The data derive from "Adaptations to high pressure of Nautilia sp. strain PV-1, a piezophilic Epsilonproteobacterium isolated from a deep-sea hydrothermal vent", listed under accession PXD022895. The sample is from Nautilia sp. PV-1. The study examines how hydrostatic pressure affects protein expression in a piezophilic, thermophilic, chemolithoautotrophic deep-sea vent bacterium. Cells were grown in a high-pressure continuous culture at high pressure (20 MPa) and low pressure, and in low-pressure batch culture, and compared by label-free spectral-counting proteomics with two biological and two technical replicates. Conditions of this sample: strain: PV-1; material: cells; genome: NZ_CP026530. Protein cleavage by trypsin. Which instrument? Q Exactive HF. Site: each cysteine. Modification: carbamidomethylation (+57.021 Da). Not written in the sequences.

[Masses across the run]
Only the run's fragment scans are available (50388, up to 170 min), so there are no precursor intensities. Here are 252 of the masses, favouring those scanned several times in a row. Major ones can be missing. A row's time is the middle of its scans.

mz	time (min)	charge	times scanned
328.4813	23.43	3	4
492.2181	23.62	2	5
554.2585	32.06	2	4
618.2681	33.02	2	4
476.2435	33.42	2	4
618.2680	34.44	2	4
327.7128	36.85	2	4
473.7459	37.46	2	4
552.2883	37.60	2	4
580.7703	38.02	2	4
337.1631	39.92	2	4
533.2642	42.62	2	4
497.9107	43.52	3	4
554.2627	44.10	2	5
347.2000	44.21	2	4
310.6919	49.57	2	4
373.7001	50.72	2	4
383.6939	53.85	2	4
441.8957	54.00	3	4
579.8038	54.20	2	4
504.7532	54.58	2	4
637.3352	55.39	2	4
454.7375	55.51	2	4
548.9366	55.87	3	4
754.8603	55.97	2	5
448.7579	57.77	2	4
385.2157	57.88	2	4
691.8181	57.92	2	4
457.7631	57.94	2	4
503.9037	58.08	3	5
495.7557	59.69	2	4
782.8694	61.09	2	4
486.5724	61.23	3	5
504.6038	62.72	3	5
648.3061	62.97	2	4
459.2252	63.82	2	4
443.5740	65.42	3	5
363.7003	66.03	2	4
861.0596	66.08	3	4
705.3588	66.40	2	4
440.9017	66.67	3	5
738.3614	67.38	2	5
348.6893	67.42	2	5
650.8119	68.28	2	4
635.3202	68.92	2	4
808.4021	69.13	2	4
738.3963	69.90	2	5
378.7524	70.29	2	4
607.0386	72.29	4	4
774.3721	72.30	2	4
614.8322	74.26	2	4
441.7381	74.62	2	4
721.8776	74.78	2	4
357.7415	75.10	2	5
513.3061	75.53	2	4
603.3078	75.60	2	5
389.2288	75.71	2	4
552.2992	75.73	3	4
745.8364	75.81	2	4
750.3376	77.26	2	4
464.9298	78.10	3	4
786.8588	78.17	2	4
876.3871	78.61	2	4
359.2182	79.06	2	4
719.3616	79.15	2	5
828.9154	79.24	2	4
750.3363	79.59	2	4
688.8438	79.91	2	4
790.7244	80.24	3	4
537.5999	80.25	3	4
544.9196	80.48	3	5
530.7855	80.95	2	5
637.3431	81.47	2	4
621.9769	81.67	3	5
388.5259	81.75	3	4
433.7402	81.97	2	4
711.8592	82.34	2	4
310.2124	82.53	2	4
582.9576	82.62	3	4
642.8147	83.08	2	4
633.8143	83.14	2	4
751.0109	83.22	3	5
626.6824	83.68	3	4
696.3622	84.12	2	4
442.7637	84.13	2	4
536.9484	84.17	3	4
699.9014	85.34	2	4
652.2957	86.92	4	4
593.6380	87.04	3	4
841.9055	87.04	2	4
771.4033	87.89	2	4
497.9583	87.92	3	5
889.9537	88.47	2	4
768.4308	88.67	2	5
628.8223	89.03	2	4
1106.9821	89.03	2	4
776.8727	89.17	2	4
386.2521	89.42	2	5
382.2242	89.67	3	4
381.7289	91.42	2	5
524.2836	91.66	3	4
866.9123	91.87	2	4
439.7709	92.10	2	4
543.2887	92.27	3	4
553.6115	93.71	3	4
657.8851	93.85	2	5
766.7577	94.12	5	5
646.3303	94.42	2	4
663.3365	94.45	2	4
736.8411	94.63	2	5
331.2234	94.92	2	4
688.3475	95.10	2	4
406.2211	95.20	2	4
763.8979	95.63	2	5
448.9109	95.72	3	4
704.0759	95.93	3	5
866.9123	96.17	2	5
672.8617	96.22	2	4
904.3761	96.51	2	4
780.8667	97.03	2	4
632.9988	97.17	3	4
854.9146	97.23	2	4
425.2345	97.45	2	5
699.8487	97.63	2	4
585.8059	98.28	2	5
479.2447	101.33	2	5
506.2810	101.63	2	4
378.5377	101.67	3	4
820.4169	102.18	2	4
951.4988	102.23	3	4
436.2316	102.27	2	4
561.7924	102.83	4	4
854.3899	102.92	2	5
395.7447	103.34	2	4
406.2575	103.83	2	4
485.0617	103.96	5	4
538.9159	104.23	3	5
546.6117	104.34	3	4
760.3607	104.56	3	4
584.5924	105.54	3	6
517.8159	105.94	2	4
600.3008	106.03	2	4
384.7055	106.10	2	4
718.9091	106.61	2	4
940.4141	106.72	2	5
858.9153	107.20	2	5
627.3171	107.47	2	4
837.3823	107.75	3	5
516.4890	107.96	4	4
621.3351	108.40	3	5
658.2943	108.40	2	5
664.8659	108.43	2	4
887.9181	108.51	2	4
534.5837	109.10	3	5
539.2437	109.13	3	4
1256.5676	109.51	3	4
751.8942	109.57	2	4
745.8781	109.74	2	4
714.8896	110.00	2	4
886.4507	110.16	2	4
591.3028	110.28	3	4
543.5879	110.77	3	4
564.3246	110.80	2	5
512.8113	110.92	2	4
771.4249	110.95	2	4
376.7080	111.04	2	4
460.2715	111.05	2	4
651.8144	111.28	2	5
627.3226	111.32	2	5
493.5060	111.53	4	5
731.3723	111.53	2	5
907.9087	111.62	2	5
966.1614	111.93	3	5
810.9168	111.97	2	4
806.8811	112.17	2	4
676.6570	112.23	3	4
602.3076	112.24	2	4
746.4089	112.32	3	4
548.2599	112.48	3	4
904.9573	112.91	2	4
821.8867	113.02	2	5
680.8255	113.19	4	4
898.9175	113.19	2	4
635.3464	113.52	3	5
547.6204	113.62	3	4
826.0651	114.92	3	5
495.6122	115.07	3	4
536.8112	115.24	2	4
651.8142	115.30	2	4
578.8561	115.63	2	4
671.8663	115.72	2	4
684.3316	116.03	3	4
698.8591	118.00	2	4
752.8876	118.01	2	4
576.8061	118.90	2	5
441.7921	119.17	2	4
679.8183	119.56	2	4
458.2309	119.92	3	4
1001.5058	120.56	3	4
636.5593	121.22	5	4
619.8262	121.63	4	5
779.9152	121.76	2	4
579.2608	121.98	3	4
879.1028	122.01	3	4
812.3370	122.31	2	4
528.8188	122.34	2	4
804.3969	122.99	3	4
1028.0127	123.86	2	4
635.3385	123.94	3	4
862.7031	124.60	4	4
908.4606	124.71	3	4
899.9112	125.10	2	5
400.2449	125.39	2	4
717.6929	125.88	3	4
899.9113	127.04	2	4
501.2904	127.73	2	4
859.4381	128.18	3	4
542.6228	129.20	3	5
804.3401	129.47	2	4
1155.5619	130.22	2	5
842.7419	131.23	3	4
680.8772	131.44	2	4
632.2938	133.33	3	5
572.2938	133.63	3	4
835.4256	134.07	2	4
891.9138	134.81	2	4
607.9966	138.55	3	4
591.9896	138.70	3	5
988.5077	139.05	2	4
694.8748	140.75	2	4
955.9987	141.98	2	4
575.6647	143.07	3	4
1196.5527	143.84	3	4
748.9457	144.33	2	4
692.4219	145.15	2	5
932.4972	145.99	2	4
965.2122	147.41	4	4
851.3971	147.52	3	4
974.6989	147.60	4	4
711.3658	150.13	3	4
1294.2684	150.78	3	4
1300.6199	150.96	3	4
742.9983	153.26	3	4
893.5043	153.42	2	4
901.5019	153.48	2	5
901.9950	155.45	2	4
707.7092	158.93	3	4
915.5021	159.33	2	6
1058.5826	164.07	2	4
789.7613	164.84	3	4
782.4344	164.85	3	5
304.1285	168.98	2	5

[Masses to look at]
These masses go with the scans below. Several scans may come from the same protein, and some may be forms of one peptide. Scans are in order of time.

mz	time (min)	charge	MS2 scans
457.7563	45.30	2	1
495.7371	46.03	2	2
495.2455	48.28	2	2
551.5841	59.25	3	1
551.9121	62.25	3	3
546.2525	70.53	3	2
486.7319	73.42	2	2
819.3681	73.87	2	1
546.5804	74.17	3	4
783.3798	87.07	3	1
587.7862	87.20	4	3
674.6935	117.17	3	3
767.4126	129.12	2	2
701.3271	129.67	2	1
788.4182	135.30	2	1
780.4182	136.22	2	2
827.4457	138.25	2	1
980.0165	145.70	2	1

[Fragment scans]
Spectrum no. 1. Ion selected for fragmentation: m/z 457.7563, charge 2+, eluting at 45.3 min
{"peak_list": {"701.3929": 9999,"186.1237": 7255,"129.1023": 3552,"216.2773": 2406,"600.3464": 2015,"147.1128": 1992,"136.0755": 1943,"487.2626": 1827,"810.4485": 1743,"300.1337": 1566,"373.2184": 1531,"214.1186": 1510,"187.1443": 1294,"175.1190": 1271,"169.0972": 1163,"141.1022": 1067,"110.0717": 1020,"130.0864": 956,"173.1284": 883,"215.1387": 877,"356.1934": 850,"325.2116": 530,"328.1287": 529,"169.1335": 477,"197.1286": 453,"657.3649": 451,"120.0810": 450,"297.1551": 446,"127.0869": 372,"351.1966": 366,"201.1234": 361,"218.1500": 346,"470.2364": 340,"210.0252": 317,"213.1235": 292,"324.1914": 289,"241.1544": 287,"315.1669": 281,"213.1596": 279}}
Interpreted peaks: 175.1190 [y1], 373.2184 [y3], 487.2626 [y4], 600.3464 [y5], 701.3929 [y6], 351.1966 [y6++], 214.1186 [b2], 315.1669 [b3], 356.1934 [y3-NH3], 470.2364 [y4-NH3], 297.1551 [b3-H2O], 186.1237 [a2], 173.1284 [VT-CO internal], 187.1443 [TL-CO internal], 197.1286 [TL-H2O internal], 201.1234 [VT internal], 215.1387 [TL internal]
Best hit: NVTLNPTR (prob. 99%)
Protein: 3-phosphoshikimate 1-carboxyvinyltransferase (aroA, B9L9K4, Nautilia profundicola)

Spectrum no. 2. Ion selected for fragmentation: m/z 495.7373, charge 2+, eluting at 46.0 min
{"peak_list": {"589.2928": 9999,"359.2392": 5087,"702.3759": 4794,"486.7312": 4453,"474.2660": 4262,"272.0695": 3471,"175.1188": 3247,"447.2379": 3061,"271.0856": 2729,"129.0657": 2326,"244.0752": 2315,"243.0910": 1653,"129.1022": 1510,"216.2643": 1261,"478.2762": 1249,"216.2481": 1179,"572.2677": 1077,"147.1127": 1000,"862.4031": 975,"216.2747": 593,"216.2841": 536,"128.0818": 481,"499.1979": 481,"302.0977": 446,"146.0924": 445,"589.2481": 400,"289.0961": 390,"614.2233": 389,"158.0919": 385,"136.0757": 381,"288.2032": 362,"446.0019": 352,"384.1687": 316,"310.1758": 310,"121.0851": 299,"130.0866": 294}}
Interpreted peaks: 175.1188 [y1], 288.2032 [y2], 359.2392 [y3], 474.2660 [y4], 589.2928 [y5], 702.3759 [y6], 862.4031 [y7], 289.0961 [b2], 158.0919 [y1-NH3], 572.2677 [y5-NH3], 271.0856 [b2-H2O], 272.0695 [b2-NH3], 384.1687 [b3-H2O], 499.1979 [b4-H2O], 614.2233 [b5-H2O], 486.7312 [prec-H2O++], 302.0977 [N(+0.98)DA internal]
Best hit: QCIN(+0.98)DALR (prob. 99%)
Protein: High affinity branched-chain amino acid ABC transporter, periplasmic amino acid-binding protein (NAMH_0078, B9L7B1, Nautilia profundicola)

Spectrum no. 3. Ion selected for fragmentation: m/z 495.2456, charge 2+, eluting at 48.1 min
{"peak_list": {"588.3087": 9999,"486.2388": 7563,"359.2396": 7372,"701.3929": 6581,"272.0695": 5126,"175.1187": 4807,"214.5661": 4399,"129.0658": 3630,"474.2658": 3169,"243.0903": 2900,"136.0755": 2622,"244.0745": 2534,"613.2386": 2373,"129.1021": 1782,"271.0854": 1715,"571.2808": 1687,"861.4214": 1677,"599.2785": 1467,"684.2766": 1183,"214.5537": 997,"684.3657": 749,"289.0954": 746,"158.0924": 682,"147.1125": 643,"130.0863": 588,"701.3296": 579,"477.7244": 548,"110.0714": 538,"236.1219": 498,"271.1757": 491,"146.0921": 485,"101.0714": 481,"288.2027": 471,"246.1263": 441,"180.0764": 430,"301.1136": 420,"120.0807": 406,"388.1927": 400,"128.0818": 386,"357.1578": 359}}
Relative to scan 2, this peptide measures about 0.98 Da lighter. Shared peaks include scan 2's b2, y1, y2, y3 and y4. Shifted by that mass: that scan's y5 to 588.3087, y6 to 701.3929, y7 to 861.4214.
Interpreted peaks: 175.1187 [y1], 288.2027 [y2], 359.2396 [y3], 474.2658 [y4], 588.3087 [y5], 701.3929 [y6], 861.4214 [y7], 289.0954 [b2], 158.0924 [y1-NH3], 271.1757 [y2-NH3], 571.2808 [y5-NH3], 684.3657 [y6-NH3], 271.0854 [b2-H2O], 272.0695 [b2-NH3], 613.2386 [b5-H2O], 684.2766 [b6-H2O], 101.0714 [a1], 486.2388 [prec-H2O++], 301.1136 [NDA internal]
Best hit: QCINDALR (prob. 99%)
Protein: High affinity branched-chain amino acid ABC transporter, periplasmic amino acid-binding protein (NAMH_0078, B9L7B1, Nautilia profundicola)

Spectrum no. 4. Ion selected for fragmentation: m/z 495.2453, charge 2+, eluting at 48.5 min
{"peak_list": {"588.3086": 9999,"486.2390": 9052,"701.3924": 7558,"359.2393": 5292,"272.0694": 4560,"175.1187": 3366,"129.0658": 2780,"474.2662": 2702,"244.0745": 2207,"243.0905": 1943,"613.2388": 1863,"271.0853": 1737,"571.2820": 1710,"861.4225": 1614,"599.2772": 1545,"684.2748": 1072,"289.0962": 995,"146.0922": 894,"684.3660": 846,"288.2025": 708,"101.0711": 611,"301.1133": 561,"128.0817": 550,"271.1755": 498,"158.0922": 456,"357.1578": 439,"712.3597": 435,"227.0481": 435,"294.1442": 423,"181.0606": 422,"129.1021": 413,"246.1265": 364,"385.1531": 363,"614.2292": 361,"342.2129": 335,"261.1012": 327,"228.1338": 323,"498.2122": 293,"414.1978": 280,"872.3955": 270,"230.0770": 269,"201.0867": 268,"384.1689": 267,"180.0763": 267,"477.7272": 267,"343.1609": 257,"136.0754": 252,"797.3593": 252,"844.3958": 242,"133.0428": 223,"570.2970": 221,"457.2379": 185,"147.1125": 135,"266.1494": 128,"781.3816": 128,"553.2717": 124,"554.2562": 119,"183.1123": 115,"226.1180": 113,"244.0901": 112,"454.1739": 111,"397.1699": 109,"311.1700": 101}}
Same precursor as scan 3 and at about the same time. Recurring here: scan 3's b2, y1, y2, y3, y4, y5, y6 and y7.
Interpreted peaks: 175.1187 [y1], 288.2025 [y2], 359.2393 [y3], 474.2662 [y4], 588.3086 [y5], 701.3924 [y6], 861.4225 [y7], 289.0962 [b2], 158.0922 [y1-NH3], 271.1755 [y2-NH3], 342.2129 [y3-NH3], 457.2379 [y4-NH3], 570.2970 [y5-H2O], 571.2820 [y5-NH3], 684.3660 [y6-NH3], 844.3958 [y7-NH3], 271.0853 [b2-H2O], 272.0694 [b2-NH3], 384.1689 [b3-H2O], 385.1531 [b3-NH3], 498.2122 [b4-H2O], 613.2388 [b5-H2O], 684.2748 [b6-H2O], 797.3593 [b7-H2O], 101.0711 [a1], 261.1012 [a2], 486.2390 [prec-H2O++], 228.1338 [IN internal], 230.0770 [ND internal], 301.1133 [NDA internal], 343.1609 [IND internal], 414.1978 [INDA internal], 133.0428 [imm C(cam)]
Best hit: QCINDALR (prob. 99%)
Protein: High affinity branched-chain amino acid ABC transporter, periplasmic amino acid-binding protein (NAMH_0078, B9L7B1, Nautilia profundicola)

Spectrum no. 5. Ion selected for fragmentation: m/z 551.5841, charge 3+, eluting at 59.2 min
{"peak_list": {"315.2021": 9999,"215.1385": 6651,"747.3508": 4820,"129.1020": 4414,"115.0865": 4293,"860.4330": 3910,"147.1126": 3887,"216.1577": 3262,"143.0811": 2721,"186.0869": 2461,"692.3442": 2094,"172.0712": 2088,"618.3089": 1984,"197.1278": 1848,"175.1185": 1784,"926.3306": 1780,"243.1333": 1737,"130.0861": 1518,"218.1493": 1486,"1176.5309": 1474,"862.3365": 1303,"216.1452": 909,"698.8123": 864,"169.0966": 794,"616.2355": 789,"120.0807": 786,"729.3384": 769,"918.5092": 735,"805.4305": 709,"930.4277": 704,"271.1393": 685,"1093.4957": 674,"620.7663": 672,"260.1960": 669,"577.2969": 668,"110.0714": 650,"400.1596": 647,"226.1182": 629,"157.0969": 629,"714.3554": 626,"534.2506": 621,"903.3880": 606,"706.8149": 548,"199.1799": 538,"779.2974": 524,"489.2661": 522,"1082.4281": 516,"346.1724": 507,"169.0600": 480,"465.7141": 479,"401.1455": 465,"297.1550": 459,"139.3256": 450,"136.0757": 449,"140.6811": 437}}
Interpreted peaks: 147.1126 [y1], 218.1493 [y2], 315.2021 [y3], 577.2969 [y5], 714.3554 [y6], 930.4277 [y8], 465.7141 [y8++], 1093.4957 [y9], 620.7663 [y10++], 698.8123 [y12++], 143.0811 [b2], 129.1020 [y1-H2O], 130.0861 [y1-NH3], 1176.5309 [y10-CH4SO], 115.0865 [a2], 271.1393 [NGV internal], 400.1596 [DHF internal], 110.0714 [imm H], 120.0807 [imm F], 136.0757 [imm Y]
Best hit: AANGVM(+15.99)YTDHFDPAK (prob. 99%)
Protein: High affinity branched-chain amino acid ABC transporter, periplasmic amino acid-binding protein (NAMH_0078, B9L7B1, Nautilia profundicola)

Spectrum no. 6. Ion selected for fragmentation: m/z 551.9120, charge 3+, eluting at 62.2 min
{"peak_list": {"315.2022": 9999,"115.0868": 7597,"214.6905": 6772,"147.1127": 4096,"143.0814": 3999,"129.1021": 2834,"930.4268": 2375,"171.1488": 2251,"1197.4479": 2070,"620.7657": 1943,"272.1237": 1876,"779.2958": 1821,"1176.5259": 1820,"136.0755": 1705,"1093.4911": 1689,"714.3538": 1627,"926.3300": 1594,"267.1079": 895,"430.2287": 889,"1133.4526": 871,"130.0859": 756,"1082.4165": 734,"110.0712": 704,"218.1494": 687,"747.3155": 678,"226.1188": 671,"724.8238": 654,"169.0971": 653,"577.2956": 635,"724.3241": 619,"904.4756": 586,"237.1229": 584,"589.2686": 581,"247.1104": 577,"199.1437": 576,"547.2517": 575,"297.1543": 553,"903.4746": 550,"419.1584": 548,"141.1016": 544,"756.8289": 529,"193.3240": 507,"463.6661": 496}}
Against scan 5, this peptide measures about 0.98 Da heavier. Recurring here: scan 5's y1, y2, y3, y5, y6, y8, y9 and y10++.
Interpreted peaks: 147.1127 [y1], 218.1494 [y2], 315.2022 [y3], 430.2287 [y4], 577.2956 [y5], 714.3538 [y6], 930.4268 [y8], 1093.4911 [y9], 547.2517 [y9++], 620.7657 [y10++], 143.0814 [b2], 129.1021 [y1-H2O], 130.0859 [y1-NH3], 1176.5259 [y10-CH4SO], 747.3155 [y13-H2O++], 115.0868 [a2], 141.1016 [PA-CO internal], 169.0971 [PA internal], 247.1104 [VM(+15.99) internal], 272.1237 [N(+0.98)GV internal], 419.1584 [N(+0.98)GVM(+15.99) internal], 110.0712 [imm H], 136.0755 [imm Y]
Best hit: AAN(+0.98)GVM(+15.99)YTDHFDPAK (prob. 90%)
Protein: High affinity branched-chain amino acid ABC transporter, periplasmic amino acid-binding protein (NAMH_0078, B9L7B1, Nautilia profundicola)

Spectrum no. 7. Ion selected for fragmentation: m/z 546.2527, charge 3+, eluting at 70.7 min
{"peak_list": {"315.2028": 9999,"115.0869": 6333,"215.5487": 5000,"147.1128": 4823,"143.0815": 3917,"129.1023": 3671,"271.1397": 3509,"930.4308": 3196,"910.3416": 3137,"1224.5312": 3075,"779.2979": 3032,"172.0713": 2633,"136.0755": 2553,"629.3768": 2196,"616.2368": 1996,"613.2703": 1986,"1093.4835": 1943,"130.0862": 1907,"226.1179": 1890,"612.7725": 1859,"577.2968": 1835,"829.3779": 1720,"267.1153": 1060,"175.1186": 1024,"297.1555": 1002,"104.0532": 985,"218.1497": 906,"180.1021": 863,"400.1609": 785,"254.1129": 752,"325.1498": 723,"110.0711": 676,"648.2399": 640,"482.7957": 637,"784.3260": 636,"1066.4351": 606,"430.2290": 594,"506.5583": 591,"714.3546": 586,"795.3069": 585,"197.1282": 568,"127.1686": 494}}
Compared with scan 5, this peptide measures about 15.99 Da lighter. Shared peaks include that scan's b2, y1, y2, y3, y5, y6, y8 and y9. Shifted by that mass, divided by the ion's charge: that scan's y10++ to 612.7725.
Interpreted peaks: 147.1128 [y1], 218.1497 [y2], 315.2028 [y3], 430.2290 [y4], 577.2968 [y5], 714.3546 [y6], 829.3779 [y7], 930.4308 [y8], 1093.4835 [y9], 1224.5312 [y10], 612.7725 [y10++], 143.0815 [b2], 129.1023 [y1-H2O], 130.0862 [y1-NH3], 115.0869 [a2], 172.0713 [NG internal], 271.1397 [NGV internal], 400.1609 [DHF internal], 104.0532 [imm M], 110.0711 [imm H], 136.0755 [imm Y], 613.2703 [y10++ isotope]
Best hit: AANGVMYTDHFDPAK (prob. 99%)
Protein: High affinity branched-chain amino acid ABC transporter, periplasmic amino acid-binding protein (NAMH_0078, B9L7B1, Nautilia profundicola)

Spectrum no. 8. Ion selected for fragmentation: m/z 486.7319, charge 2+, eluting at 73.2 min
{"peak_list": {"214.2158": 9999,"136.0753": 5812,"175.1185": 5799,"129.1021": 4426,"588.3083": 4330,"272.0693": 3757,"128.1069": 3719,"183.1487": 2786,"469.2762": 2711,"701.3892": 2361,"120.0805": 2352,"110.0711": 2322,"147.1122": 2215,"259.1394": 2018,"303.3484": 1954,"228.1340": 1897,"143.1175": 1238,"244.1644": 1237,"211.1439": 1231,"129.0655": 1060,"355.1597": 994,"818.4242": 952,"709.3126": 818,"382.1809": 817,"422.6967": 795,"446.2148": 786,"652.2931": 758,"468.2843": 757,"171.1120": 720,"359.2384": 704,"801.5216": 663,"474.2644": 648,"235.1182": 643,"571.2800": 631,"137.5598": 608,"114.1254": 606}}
Against scan 4, this peptide measures about 17.03 Da lighter. Recurring here: scan 4's y1, y3, y4, y5 and y6. Moved by the same mass: scan 4's b2 to 272.0693.
Interpreted peaks: 175.1185 [y1], 359.2384 [y3], 474.2644 [y4], 588.3083 [y5], 701.3892 [y6], 272.0693 [b2], 571.2800 [y5-NH3], 422.6967 [y7-NH3++]
Best hit: (-17.03)-QCINDALR (prob. 99%)
Protein: High affinity branched-chain amino acid ABC transporter, periplasmic amino acid-binding protein (NAMH_0078, B9L7B1, Nautilia profundicola)

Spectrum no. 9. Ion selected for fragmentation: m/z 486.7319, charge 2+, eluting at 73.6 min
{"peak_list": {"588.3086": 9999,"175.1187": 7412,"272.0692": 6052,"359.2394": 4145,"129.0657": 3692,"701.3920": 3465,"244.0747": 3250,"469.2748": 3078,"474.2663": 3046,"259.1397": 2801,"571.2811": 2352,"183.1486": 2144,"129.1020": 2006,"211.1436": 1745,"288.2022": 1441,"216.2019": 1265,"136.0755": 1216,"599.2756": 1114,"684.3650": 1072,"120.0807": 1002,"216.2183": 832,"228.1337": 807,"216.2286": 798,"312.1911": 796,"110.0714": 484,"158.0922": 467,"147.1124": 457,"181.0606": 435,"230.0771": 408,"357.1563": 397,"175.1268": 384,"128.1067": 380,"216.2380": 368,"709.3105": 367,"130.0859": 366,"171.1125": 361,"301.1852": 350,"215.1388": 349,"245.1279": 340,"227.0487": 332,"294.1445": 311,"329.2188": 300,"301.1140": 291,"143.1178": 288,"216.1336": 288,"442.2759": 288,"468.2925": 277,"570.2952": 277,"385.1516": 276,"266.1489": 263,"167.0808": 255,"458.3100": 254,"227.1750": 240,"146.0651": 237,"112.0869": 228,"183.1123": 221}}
The same precursor as scan 8 and at about the same time. Shared peaks include scan 8's b2, y1, y3, y4, y5 and y6.
Interpreted peaks: 175.1187 [y1], 288.2022 [y2], 359.2394 [y3], 474.2663 [y4], 588.3086 [y5], 701.3920 [y6], 272.0692 [b2], 385.1516 [b3], 158.0922 [y1-NH3], 570.2952 [y5-H2O], 571.2811 [y5-NH3], 684.3650 [y6-NH3], 244.0747 [a2], 357.1563 [a3], 228.1337 [IN internal], 230.0771 [ND internal], 301.1140 [NDA internal], 112.0869 [imm R-NH3]
Best hit: (-17.03)-QCINDALR (prob. 99%)
Protein: High affinity branched-chain amino acid ABC transporter, periplasmic amino acid-binding protein (NAMH_0078, B9L7B1, Nautilia profundicola)

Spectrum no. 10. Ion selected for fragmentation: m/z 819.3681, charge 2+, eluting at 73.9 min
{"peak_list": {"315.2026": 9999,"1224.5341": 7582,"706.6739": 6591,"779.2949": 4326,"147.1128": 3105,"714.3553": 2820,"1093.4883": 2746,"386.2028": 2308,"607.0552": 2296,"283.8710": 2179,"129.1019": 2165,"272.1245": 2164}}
Compared with scan 7, this peptide measures about 0.99 Da heavier. Recurring here: scan 7's y1, y3, y6, y9 and y10.
Interpreted peaks: 147.1128 [y1], 315.2026 [y3], 714.3553 [y6], 1093.4883 [y9], 1224.5341 [y10], 129.1019 [y1-H2O], 272.1245 [N(+0.98)GV internal]
Best hit: AAN(+0.98)GVMYTDHFDPAK (prob. 90%)
Protein: High affinity branched-chain amino acid ABC transporter, periplasmic amino acid-binding protein (NAMH_0078, B9L7B1, Nautilia profundicola)

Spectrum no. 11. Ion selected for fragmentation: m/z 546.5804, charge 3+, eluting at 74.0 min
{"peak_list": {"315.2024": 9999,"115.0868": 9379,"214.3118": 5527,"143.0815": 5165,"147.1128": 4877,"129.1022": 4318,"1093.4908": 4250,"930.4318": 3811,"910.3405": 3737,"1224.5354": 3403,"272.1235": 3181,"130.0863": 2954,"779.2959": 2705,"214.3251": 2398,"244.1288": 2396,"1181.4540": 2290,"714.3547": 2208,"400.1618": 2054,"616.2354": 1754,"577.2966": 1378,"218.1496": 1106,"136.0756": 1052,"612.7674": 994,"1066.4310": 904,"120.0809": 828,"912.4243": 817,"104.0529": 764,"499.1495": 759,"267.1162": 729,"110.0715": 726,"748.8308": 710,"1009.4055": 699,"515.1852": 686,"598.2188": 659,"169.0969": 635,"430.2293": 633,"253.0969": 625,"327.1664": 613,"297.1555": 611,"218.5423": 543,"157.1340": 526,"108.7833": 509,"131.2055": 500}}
The same neutral mass as scan 10, in a different charge state and at about the same time. The peaks in common include that scan's y1, y3, y6, y9 and y10.
Interpreted peaks: 147.1128 [y1], 218.1496 [y2], 315.2024 [y3], 430.2293 [y4], 577.2966 [y5], 714.3547 [y6], 930.4318 [y8], 1093.4908 [y9], 1224.5354 [y10], 612.7674 [y10++], 143.0815 [b2], 129.1022 [y1-H2O], 130.0863 [y1-NH3], 912.4243 [y8-H2O], 115.0868 [a2], 169.0969 [PA internal], 272.1235 [N(+0.98)GV internal], 400.1618 [DHF internal], 515.1852 [DHFD internal], 104.0529 [imm M], 110.0715 [imm H], 120.0809 [imm F], 136.0756 [imm Y]
Best hit: AAN(+0.98)GVMYTDHFDPAK (prob. 90%)
Protein: High affinity branched-chain amino acid ABC transporter, periplasmic amino acid-binding protein (NAMH_0078, B9L7B1, Nautilia profundicola)

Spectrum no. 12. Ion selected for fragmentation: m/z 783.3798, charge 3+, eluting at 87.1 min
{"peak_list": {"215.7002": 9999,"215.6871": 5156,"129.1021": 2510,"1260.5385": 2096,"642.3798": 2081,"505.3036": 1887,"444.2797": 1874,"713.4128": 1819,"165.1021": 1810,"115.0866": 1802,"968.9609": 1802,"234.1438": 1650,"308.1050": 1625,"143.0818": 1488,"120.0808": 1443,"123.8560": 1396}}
Interpreted peaks: 234.1438 [y2], 444.2797 [y4], 642.3798 [y6], 713.4128 [y7], 505.3036 [y10++], 143.0818 [b2], 129.1021 [y1-H2O], 115.0866 [a2], 120.0808 [imm F]
Best hit: AAN(+0.98)GVM(+15.99)YTDHFDPAKAPTPLSK (prob. 90%)
Protein: High affinity branched-chain amino acid ABC transporter, periplasmic amino acid-binding protein (NAMH_0078, B9L7B1, Nautilia profundicola)

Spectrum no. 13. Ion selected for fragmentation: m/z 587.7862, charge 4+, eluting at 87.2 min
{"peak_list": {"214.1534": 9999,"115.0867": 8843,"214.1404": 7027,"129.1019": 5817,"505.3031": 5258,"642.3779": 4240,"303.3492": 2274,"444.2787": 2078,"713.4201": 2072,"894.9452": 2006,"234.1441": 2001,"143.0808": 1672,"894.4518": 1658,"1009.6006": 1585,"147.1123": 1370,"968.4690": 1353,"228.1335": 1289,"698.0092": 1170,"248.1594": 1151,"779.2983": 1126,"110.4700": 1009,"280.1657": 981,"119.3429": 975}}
The same neutral mass as scan 12, in a different charge state and at about the same time. Shared peaks include scan 12's b2, y2, y4, y6, y7 and y10++.
Interpreted peaks: 147.1123 [y1], 234.1441 [y2], 444.2787 [y4], 642.3779 [y6], 713.4201 [y7], 1009.6006 [y10], 505.3031 [y10++], 894.4518 [y16++], 143.0808 [b2], 129.1019 [y1-H2O], 115.0867 [a2]
Best hit: AAN(+0.98)GVM(+15.99)YTDHFDPAKAPTPLSK (prob. 90%)
Protein: High affinity branched-chain amino acid ABC transporter, periplasmic amino acid-binding protein (NAMH_0078, B9L7B1, Nautilia profundicola)

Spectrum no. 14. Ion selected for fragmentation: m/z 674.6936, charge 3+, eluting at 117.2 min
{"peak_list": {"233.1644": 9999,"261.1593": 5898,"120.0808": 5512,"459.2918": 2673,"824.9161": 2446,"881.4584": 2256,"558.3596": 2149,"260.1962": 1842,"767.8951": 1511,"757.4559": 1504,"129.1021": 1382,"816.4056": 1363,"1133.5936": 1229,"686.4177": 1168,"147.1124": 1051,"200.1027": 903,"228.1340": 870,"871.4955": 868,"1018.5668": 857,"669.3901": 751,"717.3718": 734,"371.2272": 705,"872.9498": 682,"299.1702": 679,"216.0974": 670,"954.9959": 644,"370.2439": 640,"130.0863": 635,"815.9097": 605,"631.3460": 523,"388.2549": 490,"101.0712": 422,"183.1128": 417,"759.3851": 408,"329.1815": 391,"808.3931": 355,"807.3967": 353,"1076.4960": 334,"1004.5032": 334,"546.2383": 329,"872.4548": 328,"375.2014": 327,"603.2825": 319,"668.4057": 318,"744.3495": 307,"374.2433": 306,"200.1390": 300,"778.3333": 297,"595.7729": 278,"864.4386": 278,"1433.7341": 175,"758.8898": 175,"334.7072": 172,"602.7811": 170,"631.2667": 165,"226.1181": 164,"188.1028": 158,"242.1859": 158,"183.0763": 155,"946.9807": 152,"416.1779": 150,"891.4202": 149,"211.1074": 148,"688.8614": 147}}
Interpreted peaks: no assignments
Best hit: unassigned

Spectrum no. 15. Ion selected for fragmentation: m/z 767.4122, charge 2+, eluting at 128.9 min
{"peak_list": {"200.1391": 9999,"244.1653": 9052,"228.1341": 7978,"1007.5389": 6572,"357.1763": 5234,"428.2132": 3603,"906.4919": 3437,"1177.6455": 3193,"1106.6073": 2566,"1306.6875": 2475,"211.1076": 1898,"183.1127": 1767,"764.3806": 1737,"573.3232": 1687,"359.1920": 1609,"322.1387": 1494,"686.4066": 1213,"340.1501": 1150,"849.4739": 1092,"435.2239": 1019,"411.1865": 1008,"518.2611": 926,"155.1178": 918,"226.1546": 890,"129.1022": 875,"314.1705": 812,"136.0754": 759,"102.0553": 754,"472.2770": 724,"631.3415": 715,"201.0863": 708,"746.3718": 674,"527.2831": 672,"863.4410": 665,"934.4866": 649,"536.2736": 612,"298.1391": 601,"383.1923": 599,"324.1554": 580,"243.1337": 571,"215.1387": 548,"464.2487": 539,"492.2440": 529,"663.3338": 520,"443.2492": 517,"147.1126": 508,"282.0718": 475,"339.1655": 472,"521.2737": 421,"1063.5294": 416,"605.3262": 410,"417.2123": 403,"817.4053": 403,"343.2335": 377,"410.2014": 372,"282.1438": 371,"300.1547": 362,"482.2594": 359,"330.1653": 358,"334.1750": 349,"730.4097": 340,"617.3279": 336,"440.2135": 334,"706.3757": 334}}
Interpreted peaks: 147.1126 [y1], 244.1653 [y2], 359.1920 [y3], 472.2770 [y4], 573.3232 [y5], 686.4066 [y6], 849.4739 [y7], 906.4919 [y8], 1007.5389 [y9], 1106.6073 [y10], 1177.6455 [y11], 1306.6875 [y12], 228.1341 [b2], 357.1763 [b3], 428.2132 [b4], 527.2831 [b5], 129.1022 [y1-H2O], 226.1546 [y2-H2O], 211.1076 [b2-NH3], 339.1655 [b3-H2O], 340.1501 [b3-NH3], 410.2014 [b4-H2O], 411.1865 [b4-NH3], 200.1391 [a2], 201.0863 [EA internal], 215.1387 [LT internal], 243.1337 [LE internal], 282.1438 [EAV-H2O internal], 300.1547 [EAV internal], 314.1705 [LEA internal], 322.1387 [TGY internal], 330.1653 [TID internal], 334.1750 [GYL internal], 435.2239 [TGYL internal], 443.2492 [LTID internal], 102.0553 [imm E], 136.0754 [imm Y]
Best hit: NLEAVTGYLTIDPK (prob. 99%)
Protein: High affinity branched-chain amino acid ABC transporter, periplasmic amino acid-binding protein (NAMH_0078, B9L7B1, Nautilia profundicola)

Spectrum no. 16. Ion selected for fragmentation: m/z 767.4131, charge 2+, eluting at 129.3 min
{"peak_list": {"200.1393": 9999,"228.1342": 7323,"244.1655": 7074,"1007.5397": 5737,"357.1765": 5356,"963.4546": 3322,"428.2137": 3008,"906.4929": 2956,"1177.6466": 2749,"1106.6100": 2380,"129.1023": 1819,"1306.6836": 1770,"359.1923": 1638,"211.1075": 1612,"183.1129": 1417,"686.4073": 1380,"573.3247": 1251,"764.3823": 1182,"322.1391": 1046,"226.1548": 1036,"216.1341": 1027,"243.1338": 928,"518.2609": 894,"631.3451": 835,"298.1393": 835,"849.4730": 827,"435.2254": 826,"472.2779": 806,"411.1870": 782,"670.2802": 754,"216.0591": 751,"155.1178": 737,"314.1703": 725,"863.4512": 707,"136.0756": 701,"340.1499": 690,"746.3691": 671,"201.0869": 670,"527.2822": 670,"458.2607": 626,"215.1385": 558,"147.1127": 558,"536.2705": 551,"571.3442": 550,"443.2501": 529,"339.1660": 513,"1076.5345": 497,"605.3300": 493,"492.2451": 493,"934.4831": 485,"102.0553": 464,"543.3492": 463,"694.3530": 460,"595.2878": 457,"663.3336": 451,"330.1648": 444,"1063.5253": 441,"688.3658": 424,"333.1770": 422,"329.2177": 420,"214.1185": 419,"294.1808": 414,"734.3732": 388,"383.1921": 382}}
Same precursor as scan 15 and at about the same time. The peaks in common include scan 15's y5, y6, y7, y8, y9, y10, y11 and y12.
Interpreted peaks: 147.1127 [y1], 244.1655 [y2], 359.1923 [y3], 472.2779 [y4], 573.3247 [y5], 686.4073 [y6], 849.4730 [y7], 906.4929 [y8], 1007.5397 [y9], 1106.6100 [y10], 1177.6466 [y11], 1306.6836 [y12], 228.1342 [b2], 357.1765 [b3], 428.2137 [b4], 527.2822 [b5], 129.1023 [y1-H2O], 226.1548 [y2-H2O], 211.1075 [b2-NH3], 339.1660 [b3-H2O], 340.1499 [b3-NH3], 411.1870 [b4-NH3], 200.1393 [a2], 201.0869 [EA internal], 215.1385 [LT internal], 243.1338 [LE internal], 314.1703 [LEA internal], 322.1391 [TGY internal], 330.1648 [TID internal], 435.2254 [TGYL internal], 443.2501 [LTID internal], 102.0553 [imm E], 136.0756 [imm Y]
Best hit: NLEAVTGYLTIDPK (prob. 99%)
Protein: High affinity branched-chain amino acid ABC transporter, periplasmic amino acid-binding protein (NAMH_0078, B9L7B1, Nautilia profundicola)

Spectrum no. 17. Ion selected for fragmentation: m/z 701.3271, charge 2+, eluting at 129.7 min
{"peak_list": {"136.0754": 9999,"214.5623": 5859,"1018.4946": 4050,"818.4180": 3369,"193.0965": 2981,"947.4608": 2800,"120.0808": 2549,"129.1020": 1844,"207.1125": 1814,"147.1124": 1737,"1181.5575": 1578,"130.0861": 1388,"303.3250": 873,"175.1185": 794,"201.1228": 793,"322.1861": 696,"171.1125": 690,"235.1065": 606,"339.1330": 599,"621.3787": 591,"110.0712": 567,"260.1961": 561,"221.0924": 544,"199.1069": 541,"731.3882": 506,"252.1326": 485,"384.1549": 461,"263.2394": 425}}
Interpreted peaks: 175.1185 [y1], 322.1861 [y2], 731.3882 [y5], 818.4180 [y6], 947.4608 [y7], 1018.4946 [y8], 1181.5575 [y9], 221.0924 [b2], 384.1549 [b3], 193.0965 [a2], 207.1125 [YA-CO internal], 235.1065 [YA internal], 120.0808 [imm F], 136.0754 [imm Y]
Best hit: GYYAESYFVFR (prob. 99%)
Protein: Diguanylate cyclase/phosphodiesterase (NAMH_0815, B9L9A9, Nautilia profundicola)

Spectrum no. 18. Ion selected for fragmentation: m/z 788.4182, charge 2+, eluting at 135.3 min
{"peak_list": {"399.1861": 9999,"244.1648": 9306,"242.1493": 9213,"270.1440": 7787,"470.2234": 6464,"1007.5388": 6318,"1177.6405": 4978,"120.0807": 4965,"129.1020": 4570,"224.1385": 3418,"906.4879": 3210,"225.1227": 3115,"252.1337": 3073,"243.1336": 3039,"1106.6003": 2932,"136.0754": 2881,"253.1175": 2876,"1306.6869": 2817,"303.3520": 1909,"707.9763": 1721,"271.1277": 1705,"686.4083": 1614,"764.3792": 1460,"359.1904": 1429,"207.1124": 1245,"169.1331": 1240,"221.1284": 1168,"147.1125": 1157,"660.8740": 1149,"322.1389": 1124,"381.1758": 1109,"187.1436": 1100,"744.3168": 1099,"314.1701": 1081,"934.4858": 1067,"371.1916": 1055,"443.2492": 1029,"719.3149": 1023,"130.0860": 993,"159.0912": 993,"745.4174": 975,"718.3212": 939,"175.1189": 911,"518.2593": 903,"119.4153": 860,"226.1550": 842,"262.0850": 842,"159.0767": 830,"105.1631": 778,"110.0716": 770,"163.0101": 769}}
Against scan 16, this peptide measures about 42.01 Da heavier. The peaks in common include that scan's y2, y3, y6, y8, y9, y10, y11 and y12. Shifted by that mass: scan 16's b2 to 270.1440, b3 to 399.1861, b4 to 470.2234.
Interpreted peaks: 147.1125 [y1], 244.1648 [y2], 359.1904 [y3], 686.4083 [y6], 906.4879 [y8], 1007.5388 [y9], 1106.6003 [y10], 1177.6405 [y11], 1306.6869 [y12], 270.1440 [b2], 399.1861 [b3], 470.2234 [b4], 129.1020 [y1-H2O], 130.0860 [y1-NH3], 226.1550 [y2-H2O], 252.1337 [b2-H2O], 253.1175 [b2-NH3], 381.1758 [b3-H2O], 242.1493 [a2], 371.1916 [a3], 159.0767 [TG internal], 225.1227 [LE-H2O internal], 243.1336 [LE internal], 314.1701 [LEA internal], 322.1389 [TGY internal], 443.2492 [LTID internal], 136.0754 [imm Y]
Best hit: (+42.01)-NLEAVTGYLTIDPK (prob. 65%); else other (prob. 35%)
Protein: High affinity branched-chain amino acid ABC transporter, periplasmic amino acid-binding protein (NAMH_0078, B9L7B1, Nautilia profundicola), if the peptide is right

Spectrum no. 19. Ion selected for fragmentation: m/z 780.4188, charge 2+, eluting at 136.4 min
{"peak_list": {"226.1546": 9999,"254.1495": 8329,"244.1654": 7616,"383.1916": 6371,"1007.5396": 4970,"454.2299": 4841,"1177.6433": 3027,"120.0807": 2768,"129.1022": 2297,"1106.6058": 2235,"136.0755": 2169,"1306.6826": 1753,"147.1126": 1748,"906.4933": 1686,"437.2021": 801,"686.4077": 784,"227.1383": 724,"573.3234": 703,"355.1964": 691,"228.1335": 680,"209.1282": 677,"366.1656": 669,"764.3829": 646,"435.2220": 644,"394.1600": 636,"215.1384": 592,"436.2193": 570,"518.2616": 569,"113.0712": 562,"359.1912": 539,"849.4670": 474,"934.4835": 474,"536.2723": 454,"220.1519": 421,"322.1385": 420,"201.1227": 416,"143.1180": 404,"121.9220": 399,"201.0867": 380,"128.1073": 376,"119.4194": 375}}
Relative to scan 16, the neutral mass is about 26.01 Da heavier. Shared peaks include scan 16's y5, y6, y7, y8, y9, y10, y11 and y12. Moved by the same mass: scan 16's b2 to 254.1495, b3 to 383.1916, b4 to 454.2299.
Interpreted peaks: 147.1126 [y1], 244.1654 [y2], 359.1912 [y3], 573.3234 [y5], 686.4077 [y6], 849.4670 [y7], 906.4933 [y8], 1007.5396 [y9], 1106.6058 [y10], 1177.6433 [y11], 1306.6826 [y12], 254.1495 [b2], 383.1916 [b3], 454.2299 [b4], 129.1022 [y1-H2O], 227.1383 [y2-NH3], 366.1656 [b3-NH3], 436.2193 [b4-H2O], 437.2021 [b4-NH3], 536.2723 [b5-NH3], 113.0712 [a1], 226.1546 [a2], 355.1964 [a3], 201.0867 [EA internal], 201.1227 [VT internal], 215.1384 [LT internal], 322.1385 [TGY internal], 435.2220 [TGYL internal], 136.0755 [imm Y]
Best hit: (+26.02)-NLEAVTGYLTIDPK (prob. 70%); else other (prob. 30%)
Protein: High affinity branched-chain amino acid ABC transporter, periplasmic amino acid-binding protein (NAMH_0078, B9L7B1, Nautilia profundicola), if the peptide is right

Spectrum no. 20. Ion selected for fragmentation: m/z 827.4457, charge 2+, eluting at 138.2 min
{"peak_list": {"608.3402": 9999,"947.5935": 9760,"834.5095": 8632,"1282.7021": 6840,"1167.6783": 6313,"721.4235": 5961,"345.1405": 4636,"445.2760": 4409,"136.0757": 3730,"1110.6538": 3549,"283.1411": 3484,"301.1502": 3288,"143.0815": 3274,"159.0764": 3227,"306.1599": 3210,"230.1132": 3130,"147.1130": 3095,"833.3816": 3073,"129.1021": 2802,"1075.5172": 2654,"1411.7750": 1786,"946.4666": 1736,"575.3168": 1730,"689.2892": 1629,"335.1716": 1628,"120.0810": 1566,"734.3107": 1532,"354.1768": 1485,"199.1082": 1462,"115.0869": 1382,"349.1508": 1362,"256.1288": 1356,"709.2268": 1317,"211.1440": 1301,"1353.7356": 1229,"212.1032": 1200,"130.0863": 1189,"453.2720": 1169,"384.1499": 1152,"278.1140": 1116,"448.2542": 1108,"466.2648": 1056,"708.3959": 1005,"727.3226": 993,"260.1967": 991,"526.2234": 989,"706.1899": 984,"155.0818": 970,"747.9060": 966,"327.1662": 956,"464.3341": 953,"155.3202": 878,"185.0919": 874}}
Interpreted peaks: 147.1130 [y1], 260.1967 [y2], 445.2760 [y4], 608.3402 [y5], 721.4235 [y6], 834.5095 [y7], 947.5935 [y8], 1110.6538 [y9], 1167.6783 [y10], 1282.7021 [y11], 1353.7356 [y12], 143.0815 [b2], 301.1502 [b4], 129.1021 [y1-H2O], 130.0863 [y1-NH3], 283.1411 [b4-H2O], 354.1768 [b5-H2O], 526.2234 [b7-H2O], 689.2892 [b8-H2O], 115.0869 [a2], 159.0764 [TG internal], 212.1032 [ATG-H2O internal], 230.1132 [ATG internal], 278.1140 [YN internal], 345.1405 [TGAD internal], 349.1508 [YNA internal], 136.0757 [imm Y]
Best hit: AATGADGYLLIYNAIK (prob. 99%)
Protein: High affinity branched-chain amino acid ABC transporter, periplasmic amino acid-binding protein (NAMH_0078, B9L7B1, Nautilia profundicola)

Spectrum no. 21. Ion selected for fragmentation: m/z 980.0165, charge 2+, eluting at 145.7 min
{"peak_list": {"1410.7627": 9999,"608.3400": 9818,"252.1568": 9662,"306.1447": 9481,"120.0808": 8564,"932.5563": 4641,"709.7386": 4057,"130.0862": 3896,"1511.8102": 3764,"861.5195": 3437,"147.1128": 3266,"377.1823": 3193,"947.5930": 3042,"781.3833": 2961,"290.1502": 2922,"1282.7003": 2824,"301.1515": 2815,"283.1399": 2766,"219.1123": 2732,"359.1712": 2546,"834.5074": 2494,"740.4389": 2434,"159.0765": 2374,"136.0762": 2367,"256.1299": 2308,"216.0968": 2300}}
Relative to scan 20, this peptide measures about 305.14 Da heavier. Recurring here: scan 20's y1, y5, y7, y8 and y11.
Interpreted peaks: 147.1128 [y1], 608.3400 [y5], 834.5074 [y7], 947.5930 [y8], 1282.7003 [y11], 1410.7627 [y13], 1511.8102 [y14], 159.0765 [b2], 306.1447 [b3], 377.1823 [b4], 130.0862 [y1-NH3], 359.1712 [b4-H2O], 219.1123 [AF internal], 290.1502 [AFA internal], 301.1515 [AATG internal], 120.0808 [imm F], 136.0762 [imm Y]
Best hit: SAFAATGADGYLLIYNAIK (prob. 99%)
Protein: High affinity branched-chain amino acid ABC transporter, periplasmic amino acid-binding protein (NAMH_0078, B9L7B1, Nautilia profundicola)

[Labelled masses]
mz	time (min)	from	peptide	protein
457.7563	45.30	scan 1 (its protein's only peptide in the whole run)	NVTLNPTR	aroA (rests on one peptide)
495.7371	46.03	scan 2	QCIN(+0.98)DALR	High affinity branched-chain amino acid ABC transporter, periplasmic amino acid-binding protein (B9L7B1)
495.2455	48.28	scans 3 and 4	QCINDALR	High affinity branched-chain amino acid ABC transporter, periplasmic amino acid-binding protein (B9L7B1)
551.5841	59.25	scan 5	AANGVM(+15.99)YTDHFDPAK	High affinity branched-chain amino acid ABC transporter, periplasmic amino acid-binding protein (B9L7B1)
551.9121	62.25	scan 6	AAN(+0.98)GVM(+15.99)YTDHFDPAK	High affinity branched-chain amino acid ABC transporter, periplasmic amino acid-binding protein (B9L7B1)
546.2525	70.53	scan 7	AANGVMYTDHFDPAK	High affinity branched-chain amino acid ABC transporter, periplasmic amino acid-binding protein (B9L7B1)
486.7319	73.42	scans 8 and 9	(-17.03)-QCINDALR	High affinity branched-chain amino acid ABC transporter, periplasmic amino acid-binding protein (B9L7B1)
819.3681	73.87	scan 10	AAN(+0.98)GVMYTDHFDPAK	High affinity branched-chain amino acid ABC transporter, periplasmic amino acid-binding protein (B9L7B1)
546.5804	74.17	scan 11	AAN(+0.98)GVMYTDHFDPAK	High affinity branched-chain amino acid ABC transporter, periplasmic amino acid-binding protein (B9L7B1)
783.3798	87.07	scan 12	AAN(+0.98)GVM(+15.99)YTDHFDPAKAPTPLSK	High affinity branched-chain amino acid ABC transporter, periplasmic amino acid-binding protein (B9L7B1)
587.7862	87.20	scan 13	AAN(+0.98)GVM(+15.99)YTDHFDPAKAPTPLSK	High affinity branched-chain amino acid ABC transporter, periplasmic amino acid-binding protein (B9L7B1)
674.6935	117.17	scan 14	no label	-
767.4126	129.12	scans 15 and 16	NLEAVTGYLTIDPK	High affinity branched-chain amino acid ABC transporter, periplasmic amino acid-binding protein (B9L7B1)
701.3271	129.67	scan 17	GYYAESYFVFR	Diguanylate cyclase/phosphodiesterase (B9L9A9)
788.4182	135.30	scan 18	(+42.01)-NLEAVTGYLTIDPK (uncertain)	High affinity branched-chain amino acid ABC transporter, periplasmic amino acid-binding protein (B9L7B1), if the peptide is right
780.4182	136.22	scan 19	(+26.02)-NLEAVTGYLTIDPK (uncertain)	High affinity branched-chain amino acid ABC transporter, periplasmic amino acid-binding protein (B9L7B1), if the peptide is right
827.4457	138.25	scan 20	AATGADGYLLIYNAIK	High affinity branched-chain amino acid ABC transporter, periplasmic amino acid-binding protein (B9L7B1)
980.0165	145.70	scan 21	SAFAATGADGYLLIYNAIK	High affinity branched-chain amino acid ABC transporter, periplasmic amino acid-binding protein (B9L7B1)

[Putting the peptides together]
- Scans 2, 3, 4, 5, 6, 7, 8, 9, 10, 11, 12, 13, 15, 16, 20 and 21: 6 peptides of High affinity branched-chain amino acid ABC transporter, periplasmic amino acid-binding protein (NAMH_0078, B9L7B1, Nautilia profundicola). These scans cover residues 259-280, 295-313, 328-335 and 339-352 of its 379 residues. Scans 18 and 19 may belong here too.